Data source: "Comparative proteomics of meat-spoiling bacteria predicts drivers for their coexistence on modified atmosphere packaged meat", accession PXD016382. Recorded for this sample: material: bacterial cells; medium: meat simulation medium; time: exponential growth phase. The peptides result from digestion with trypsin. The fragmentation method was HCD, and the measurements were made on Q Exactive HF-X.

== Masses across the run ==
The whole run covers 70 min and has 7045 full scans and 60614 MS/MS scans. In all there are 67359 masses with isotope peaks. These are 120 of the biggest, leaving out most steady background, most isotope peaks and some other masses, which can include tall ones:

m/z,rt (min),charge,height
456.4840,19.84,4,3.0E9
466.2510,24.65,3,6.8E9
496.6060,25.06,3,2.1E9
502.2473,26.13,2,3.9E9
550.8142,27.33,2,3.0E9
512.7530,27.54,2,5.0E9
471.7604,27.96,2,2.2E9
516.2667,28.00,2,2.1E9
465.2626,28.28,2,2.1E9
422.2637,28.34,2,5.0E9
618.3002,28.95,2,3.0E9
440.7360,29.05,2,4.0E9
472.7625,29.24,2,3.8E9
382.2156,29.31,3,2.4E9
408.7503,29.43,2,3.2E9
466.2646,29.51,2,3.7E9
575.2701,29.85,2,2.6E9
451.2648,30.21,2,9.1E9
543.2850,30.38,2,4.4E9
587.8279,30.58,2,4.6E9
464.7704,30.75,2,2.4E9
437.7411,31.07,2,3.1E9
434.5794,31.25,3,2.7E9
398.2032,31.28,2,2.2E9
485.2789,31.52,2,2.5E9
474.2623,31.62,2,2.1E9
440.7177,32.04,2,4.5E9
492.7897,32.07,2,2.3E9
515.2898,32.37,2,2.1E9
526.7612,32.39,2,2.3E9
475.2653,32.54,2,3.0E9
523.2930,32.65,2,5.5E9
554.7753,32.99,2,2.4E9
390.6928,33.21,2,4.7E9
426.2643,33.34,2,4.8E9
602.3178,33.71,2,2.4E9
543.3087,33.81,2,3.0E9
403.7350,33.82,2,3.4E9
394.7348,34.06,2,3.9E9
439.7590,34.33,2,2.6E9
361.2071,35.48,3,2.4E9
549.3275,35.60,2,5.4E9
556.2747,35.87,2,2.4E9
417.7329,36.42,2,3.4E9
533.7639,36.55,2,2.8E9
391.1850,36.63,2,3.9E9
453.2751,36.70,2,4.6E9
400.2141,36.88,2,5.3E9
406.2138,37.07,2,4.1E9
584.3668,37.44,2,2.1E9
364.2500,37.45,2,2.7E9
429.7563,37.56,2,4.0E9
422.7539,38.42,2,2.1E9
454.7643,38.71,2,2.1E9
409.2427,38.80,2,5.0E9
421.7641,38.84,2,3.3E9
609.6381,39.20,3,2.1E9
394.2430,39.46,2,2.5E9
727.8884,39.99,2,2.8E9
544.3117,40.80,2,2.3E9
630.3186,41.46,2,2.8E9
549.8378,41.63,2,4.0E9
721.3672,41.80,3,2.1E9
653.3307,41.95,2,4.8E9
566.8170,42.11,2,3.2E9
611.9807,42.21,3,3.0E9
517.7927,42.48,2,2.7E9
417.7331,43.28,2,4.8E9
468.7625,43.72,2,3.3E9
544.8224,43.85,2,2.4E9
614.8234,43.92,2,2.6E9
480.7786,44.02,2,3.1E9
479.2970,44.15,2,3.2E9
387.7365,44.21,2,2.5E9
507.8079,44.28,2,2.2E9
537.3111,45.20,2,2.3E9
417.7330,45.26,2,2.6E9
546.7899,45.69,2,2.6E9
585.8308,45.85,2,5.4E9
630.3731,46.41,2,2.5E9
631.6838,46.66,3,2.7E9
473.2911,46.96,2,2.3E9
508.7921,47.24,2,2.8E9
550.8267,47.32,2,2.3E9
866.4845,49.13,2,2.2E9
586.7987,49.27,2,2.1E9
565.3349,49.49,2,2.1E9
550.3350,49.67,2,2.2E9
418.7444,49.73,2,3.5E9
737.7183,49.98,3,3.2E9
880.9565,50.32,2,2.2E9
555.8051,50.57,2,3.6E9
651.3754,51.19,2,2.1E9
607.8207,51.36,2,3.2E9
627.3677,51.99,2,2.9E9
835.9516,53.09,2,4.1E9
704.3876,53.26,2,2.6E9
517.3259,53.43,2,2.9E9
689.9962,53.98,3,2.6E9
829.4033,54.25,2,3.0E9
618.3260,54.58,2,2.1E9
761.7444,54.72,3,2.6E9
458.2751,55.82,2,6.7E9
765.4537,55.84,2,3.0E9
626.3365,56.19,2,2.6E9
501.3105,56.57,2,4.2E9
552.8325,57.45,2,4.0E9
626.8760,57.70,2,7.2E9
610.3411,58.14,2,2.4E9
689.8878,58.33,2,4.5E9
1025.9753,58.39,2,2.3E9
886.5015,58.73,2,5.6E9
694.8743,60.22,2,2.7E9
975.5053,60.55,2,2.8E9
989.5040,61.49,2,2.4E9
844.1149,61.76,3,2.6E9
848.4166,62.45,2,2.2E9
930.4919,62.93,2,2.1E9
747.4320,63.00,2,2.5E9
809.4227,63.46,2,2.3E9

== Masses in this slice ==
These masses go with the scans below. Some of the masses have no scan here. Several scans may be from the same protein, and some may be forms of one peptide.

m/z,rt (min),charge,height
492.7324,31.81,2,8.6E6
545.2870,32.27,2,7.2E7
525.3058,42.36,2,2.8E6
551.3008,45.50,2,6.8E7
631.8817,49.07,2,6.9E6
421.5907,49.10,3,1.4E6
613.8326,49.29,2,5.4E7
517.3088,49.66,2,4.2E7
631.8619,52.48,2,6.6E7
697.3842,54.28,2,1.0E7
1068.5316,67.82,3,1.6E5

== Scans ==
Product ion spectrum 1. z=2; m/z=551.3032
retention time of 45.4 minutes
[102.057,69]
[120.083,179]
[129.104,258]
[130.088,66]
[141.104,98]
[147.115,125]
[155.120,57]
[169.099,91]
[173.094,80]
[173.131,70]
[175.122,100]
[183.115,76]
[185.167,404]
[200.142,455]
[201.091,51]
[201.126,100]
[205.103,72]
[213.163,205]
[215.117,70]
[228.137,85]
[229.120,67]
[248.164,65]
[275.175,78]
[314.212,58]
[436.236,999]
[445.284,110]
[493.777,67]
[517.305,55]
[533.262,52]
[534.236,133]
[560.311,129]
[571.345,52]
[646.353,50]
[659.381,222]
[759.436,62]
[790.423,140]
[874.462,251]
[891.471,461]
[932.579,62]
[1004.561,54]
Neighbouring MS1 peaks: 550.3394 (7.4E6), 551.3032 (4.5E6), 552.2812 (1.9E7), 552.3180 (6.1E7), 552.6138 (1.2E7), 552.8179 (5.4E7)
Assignment: NIDLELEAGK
Probability correct: 0.99
Source protein: ABC-type quaternary amine transporter (C122C_0258, A0A9Q3XTU5)
What each peak is:
200.142: a2
129.104: y1-H2O
874.462: y8
147.115: y1
228.137: b2
275.175: y3
102.057: imm E
130.088: y1-NH3
759.436: y7
517.305: y5
646.353: y6

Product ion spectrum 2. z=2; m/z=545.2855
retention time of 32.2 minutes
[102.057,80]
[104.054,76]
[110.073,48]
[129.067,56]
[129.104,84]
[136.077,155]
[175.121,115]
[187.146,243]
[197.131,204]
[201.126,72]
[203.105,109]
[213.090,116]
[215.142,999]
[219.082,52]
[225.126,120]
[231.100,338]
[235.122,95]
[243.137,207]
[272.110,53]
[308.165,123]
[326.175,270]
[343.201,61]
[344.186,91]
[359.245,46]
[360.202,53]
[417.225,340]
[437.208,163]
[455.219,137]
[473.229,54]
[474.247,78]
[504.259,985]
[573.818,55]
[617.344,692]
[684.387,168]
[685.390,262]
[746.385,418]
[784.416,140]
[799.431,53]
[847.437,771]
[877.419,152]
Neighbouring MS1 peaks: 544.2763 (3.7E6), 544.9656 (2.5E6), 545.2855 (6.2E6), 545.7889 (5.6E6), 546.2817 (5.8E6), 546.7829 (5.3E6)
Assignment: EITELSGGQR
Probability correct: 0.99
Source protein: ABC-type quaternary amine transporter (C122C_0258, A0A9Q3XTU5)
What each peak is:
215.142: a2
504.259: y5
847.437: y8
617.344: y6
746.385: y7
417.225: y4
231.100: internal-TE
326.175: b3-H2O
243.137: b2
455.219: b4-H2O
225.126: b2-H2O
213.090: internal-TE-H2O
175.121: y1
203.105: internal-TE-CO
344.186: b3
102.057: a1
201.126: internal-LS
473.229: b4
360.202: y3

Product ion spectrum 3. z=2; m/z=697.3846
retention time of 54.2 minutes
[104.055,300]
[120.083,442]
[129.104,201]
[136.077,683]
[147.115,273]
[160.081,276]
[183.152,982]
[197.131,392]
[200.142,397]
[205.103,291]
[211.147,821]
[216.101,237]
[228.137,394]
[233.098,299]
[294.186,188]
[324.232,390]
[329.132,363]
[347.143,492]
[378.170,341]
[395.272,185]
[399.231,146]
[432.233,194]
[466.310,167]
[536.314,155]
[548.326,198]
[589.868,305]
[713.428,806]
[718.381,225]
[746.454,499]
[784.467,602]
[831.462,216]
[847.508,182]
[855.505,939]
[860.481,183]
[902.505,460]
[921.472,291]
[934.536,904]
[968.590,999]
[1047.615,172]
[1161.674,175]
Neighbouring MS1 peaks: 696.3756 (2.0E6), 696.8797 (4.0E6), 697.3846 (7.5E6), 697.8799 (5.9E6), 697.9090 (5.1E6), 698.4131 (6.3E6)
Assignment: MTNISTPIIEFK
Probability correct: 0.99
Source protein: ABC-type quaternary amine transporter (C122C_0258, A0A9Q3XTU5)
What each peak is:
934.536: y8
746.454: y6
347.143: b3
120.083: imm F
324.232: internal-PII
329.132: b3-H2O
104.055: imm M
233.098: b2
205.103: a2
147.115: y1
129.104: y1-H2O
294.186: y2
847.508: y7
1161.674: y10
1047.615: y9
536.314: y4
399.231: internal-ISTP

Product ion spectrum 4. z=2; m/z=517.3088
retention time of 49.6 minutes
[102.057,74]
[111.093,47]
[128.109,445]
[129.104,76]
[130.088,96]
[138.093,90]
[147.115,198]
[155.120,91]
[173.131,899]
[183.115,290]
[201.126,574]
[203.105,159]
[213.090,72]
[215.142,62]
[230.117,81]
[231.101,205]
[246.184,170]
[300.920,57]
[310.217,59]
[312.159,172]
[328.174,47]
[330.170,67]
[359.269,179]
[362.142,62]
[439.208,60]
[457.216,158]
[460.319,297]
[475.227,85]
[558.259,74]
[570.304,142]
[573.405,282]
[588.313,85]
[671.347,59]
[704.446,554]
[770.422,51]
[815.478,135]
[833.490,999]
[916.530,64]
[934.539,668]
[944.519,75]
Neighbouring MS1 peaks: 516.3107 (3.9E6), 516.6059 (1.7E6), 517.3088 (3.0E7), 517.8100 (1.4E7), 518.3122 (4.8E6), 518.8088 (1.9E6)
Assignment: VTEMLTLVK
Probability correct: 0.99
Source protein: ABC-type quaternary amine transporter (C122C_0258, A0A9Q3XTU5)
What each peak is:
833.490: y7
173.131: a2
934.539: y8
201.126: b2
704.446: y6
460.319: y4
183.115: b2-H2O
573.405: y5
231.101: internal-TE
147.115: y1
359.269: y3
312.159: b3-H2O
246.184: y2
203.105: internal-TE-CO
815.478: y7-H2O
130.088: y1-NH3
475.227: internal-TEML
129.104: y1-H2O
102.057: imm E
213.090: internal-TE-H2O
330.170: b3
916.530: y8-H2O
215.142: internal-LT
362.142: internal-TEM
770.422: b7-H2O

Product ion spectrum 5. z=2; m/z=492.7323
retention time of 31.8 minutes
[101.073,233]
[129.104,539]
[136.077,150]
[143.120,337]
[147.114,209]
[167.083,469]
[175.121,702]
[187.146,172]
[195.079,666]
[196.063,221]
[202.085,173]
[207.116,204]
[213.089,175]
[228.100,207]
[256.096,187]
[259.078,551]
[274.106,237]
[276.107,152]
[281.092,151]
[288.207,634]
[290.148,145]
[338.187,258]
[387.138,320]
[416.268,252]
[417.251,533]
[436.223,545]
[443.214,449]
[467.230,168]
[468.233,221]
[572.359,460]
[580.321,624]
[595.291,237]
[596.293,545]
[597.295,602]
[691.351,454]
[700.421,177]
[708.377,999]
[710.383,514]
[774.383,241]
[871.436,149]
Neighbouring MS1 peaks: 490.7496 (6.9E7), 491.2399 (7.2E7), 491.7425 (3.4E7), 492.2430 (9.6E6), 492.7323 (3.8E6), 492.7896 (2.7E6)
Assignment: EM(+15.99)QYELR
Probability correct: 0.95
Source protein: ABC-type quaternary amine transporter (C122C_0258, A0A9Q3XTU5)
What each peak is:
708.377: y5
175.121: y1
288.207: y2
259.078: b2-H2O
417.251: y3
691.351: y5-NH3
387.138: b3-H2O
213.089: b2-CH4SO
136.077: imm Y

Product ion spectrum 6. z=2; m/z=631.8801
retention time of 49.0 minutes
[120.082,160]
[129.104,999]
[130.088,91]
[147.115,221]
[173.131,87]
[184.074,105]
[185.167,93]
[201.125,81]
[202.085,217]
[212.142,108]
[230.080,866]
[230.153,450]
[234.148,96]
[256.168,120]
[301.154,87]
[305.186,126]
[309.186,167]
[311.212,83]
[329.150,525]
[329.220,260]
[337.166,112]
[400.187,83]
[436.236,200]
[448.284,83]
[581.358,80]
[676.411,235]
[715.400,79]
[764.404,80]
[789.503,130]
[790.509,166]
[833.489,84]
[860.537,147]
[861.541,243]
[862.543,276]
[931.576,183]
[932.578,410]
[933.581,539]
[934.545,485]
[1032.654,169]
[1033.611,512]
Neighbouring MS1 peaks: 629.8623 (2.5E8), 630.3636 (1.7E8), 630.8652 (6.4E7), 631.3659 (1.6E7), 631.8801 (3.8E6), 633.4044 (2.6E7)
Against scan 4, this peptide measures about 229.14 Da heavier. The peaks in common include that scan's y1, y7 and y8.
Assignment: TKVTEMLTLVK
Probability correct: 0.99
Source protein: ABC-type quaternary amine transporter (C122C_0258, A0A9Q3XTU5)
What each peak is:
129.104: y1-H2O
1033.611: y9
934.545: y8
230.153: b2
329.220: b3
147.115: y1
337.166: b6-NH3 2+
212.142: b2-H2O
130.088: y1-NH3
833.489: y7
311.212: b3-H2O
581.358: y10 2+

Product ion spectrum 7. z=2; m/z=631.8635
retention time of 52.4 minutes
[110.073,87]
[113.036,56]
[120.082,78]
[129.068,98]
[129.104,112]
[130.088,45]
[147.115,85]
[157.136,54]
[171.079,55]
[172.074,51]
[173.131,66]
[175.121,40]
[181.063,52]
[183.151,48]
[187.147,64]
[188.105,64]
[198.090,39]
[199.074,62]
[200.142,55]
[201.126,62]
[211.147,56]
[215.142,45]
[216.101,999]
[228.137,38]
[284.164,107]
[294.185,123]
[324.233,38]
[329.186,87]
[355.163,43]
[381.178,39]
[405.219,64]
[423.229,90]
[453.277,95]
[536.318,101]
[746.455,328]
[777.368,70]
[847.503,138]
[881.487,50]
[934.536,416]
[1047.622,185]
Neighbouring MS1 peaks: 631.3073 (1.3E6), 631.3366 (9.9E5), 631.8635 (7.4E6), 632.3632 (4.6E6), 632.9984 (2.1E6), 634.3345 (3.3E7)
Relative to scan 3, the neutral mass is about 131.04 Da lighter. Shared peaks include that scan's y1, y2, y4, y6, y7, y8 and y9. Moved by the same mass: that scan's b3 to 216.101 (b2 here).
Assignment: TNISTPIIEFK
Probability correct: 0.99
Source protein: ABC-type quaternary amine transporter (C122C_0258, A0A9Q3XTU5)
What each peak is:
216.101: b2
934.536: y8
746.455: y6
1047.622: y9
847.503: y7
294.185: y2
129.104: y1-H2O
536.318: y4
453.277: internal-PIIE
423.229: y3
329.186: b3
147.115: y1
120.082: imm F
173.131: internal-IS-CO
188.105: a2
405.219: y3-H2O
199.074: b2-NH3
201.126: internal-IS
211.147: internal-PI
200.142: internal-NI-CO
183.151: internal-PI-CO
130.088: y1-NH3
198.090: b2-H2O
228.137: internal-NI
324.233: internal-PII

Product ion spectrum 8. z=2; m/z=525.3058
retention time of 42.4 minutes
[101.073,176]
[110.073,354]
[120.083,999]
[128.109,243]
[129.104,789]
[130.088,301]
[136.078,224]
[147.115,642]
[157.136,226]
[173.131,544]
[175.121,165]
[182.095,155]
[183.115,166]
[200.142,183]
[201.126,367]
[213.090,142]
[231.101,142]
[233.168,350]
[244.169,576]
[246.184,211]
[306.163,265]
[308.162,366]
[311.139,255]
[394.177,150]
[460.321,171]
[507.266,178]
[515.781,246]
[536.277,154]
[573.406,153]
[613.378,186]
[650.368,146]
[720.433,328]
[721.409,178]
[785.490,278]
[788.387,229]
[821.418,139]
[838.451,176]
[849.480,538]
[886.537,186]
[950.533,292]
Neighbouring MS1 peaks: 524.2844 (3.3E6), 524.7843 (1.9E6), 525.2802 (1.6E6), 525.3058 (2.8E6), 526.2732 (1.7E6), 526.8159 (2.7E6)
Relative to scan 4, the neutral mass is about 15.99 Da heavier. The peaks in common include that scan's b2, y1, y2, y4 and y5. Shifted by that mass: scan 4's y6 to 720.433, y7 to 849.480, y8 to 950.533.
Assignment: VTEM(+15.99)LTLVK
Probability correct: 0.99
Source protein: ABC-type quaternary amine transporter (C122C_0258, A0A9Q3XTU5)
What each peak is:
129.104: y1-H2O
147.115: y1
173.131: a2
849.480: y7
201.126: b2
720.433: y6
130.088: y1-NH3
950.533: y8
785.490: y7-CH4SO
246.184: y2
886.537: y8-CH4SO
460.321: y4
183.115: b2-H2O
573.406: y5

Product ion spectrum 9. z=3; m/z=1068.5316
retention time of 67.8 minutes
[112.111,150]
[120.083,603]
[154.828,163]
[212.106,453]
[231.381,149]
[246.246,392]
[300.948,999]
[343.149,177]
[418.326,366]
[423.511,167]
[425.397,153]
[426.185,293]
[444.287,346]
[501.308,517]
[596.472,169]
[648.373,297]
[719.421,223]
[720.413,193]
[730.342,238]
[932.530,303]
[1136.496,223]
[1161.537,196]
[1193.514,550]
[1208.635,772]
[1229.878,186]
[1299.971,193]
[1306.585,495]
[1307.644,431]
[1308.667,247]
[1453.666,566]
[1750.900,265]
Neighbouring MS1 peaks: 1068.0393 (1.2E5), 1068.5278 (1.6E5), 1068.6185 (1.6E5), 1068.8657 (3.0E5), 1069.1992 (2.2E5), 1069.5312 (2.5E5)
Assignment: HMNTVFQDYGLFPNMTVFENVAFGPSIK
Probability correct: 0.90
Source protein: ABC-type quaternary amine transporter (C122C_0258, A0A9Q3XTU5)
What each peak is:
1208.635: y11
120.083: imm F
1453.666: b12
1193.514: b10
501.308: y5
1306.585: b11
212.106: internal-PN
444.287: y4
932.530: y9
648.373: y6
1750.900: y16
730.342: b6
1136.496: b9
719.421: y7
343.149: internal-PNM

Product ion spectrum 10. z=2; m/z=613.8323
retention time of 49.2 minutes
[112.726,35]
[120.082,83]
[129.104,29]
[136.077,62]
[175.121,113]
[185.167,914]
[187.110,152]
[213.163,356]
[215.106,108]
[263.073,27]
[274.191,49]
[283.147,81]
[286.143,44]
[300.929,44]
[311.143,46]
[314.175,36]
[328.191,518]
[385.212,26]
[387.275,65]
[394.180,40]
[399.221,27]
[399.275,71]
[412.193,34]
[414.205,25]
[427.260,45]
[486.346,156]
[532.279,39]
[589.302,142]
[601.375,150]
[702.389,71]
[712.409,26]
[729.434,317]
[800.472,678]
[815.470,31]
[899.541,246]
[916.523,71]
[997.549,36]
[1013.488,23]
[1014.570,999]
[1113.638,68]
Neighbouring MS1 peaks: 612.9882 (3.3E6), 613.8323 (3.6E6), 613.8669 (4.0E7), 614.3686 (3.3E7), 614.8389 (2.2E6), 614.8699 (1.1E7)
Assignment: FYTLLGPSGSGK
Probability correct: 0.90
Source protein: ABC-type quaternary amine transporter (C122C_0258, A0A9Q3XTU5)
What each peak is:
187.110: y2-NH3
589.302: y7
120.082: imm F
283.147: a2
702.389: y8
916.523: y10
136.077: imm Y
311.143: b2
394.180: b3-H2O
532.279: y6
412.193: b3
815.470: y9
129.104: y1-H2O
Probably co-isolated: LVDVAQDVIVR (2+), giving y1 175.121, b2 213.163, y2 274.191, b3 328.191, y3 387.275, b4 427.260, y4 486.346, y5 601.375, y6 729.434, y7 800.472, y8 899.541, y9 1014.570, y10 1113.638

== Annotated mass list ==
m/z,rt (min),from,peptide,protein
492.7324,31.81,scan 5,EM(+15.99)QYELR,ABC-type quaternary amine transporter (A0A9Q3XTU5)
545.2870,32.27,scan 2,EITELSGGQR,ABC-type quaternary amine transporter (A0A9Q3XTU5)
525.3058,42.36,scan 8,VTEM(+15.99)LTLVK,ABC-type quaternary amine transporter (A0A9Q3XTU5)
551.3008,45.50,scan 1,NIDLELEAGK,ABC-type quaternary amine transporter (A0A9Q3XTU5)
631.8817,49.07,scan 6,TKVTEMLTLVK,ABC-type quaternary amine transporter (A0A9Q3XTU5)
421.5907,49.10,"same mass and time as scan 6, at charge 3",TKVTEMLTLVK,ABC-type quaternary amine transporter (A0A9Q3XTU5)
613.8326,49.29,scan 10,FYTLLGPSGSGK,ABC-type quaternary amine transporter (A0A9Q3XTU5)
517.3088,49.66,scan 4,VTEMLTLVK,ABC-type quaternary amine transporter (A0A9Q3XTU5)
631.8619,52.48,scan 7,TNISTPIIEFK,ABC-type quaternary amine transporter (A0A9Q3XTU5)
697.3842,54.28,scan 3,MTNISTPIIEFK,ABC-type quaternary amine transporter (A0A9Q3XTU5)
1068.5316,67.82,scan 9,HMNTVFQDYGLFPNMTVFENVAFGPSIK,ABC-type quaternary amine transporter (A0A9Q3XTU5)

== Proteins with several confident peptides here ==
- Scans 1, 2, 3, 4, 5, 6, 7, 8, 9 and 10: 9 peptides of ABC-type quaternary amine transporter (C122C_0258, A0A9Q3XTU5). These scans cover residues 1-12, 26-47, 81-108, 117-127, 135-144 and 176-182 of its 370 residues.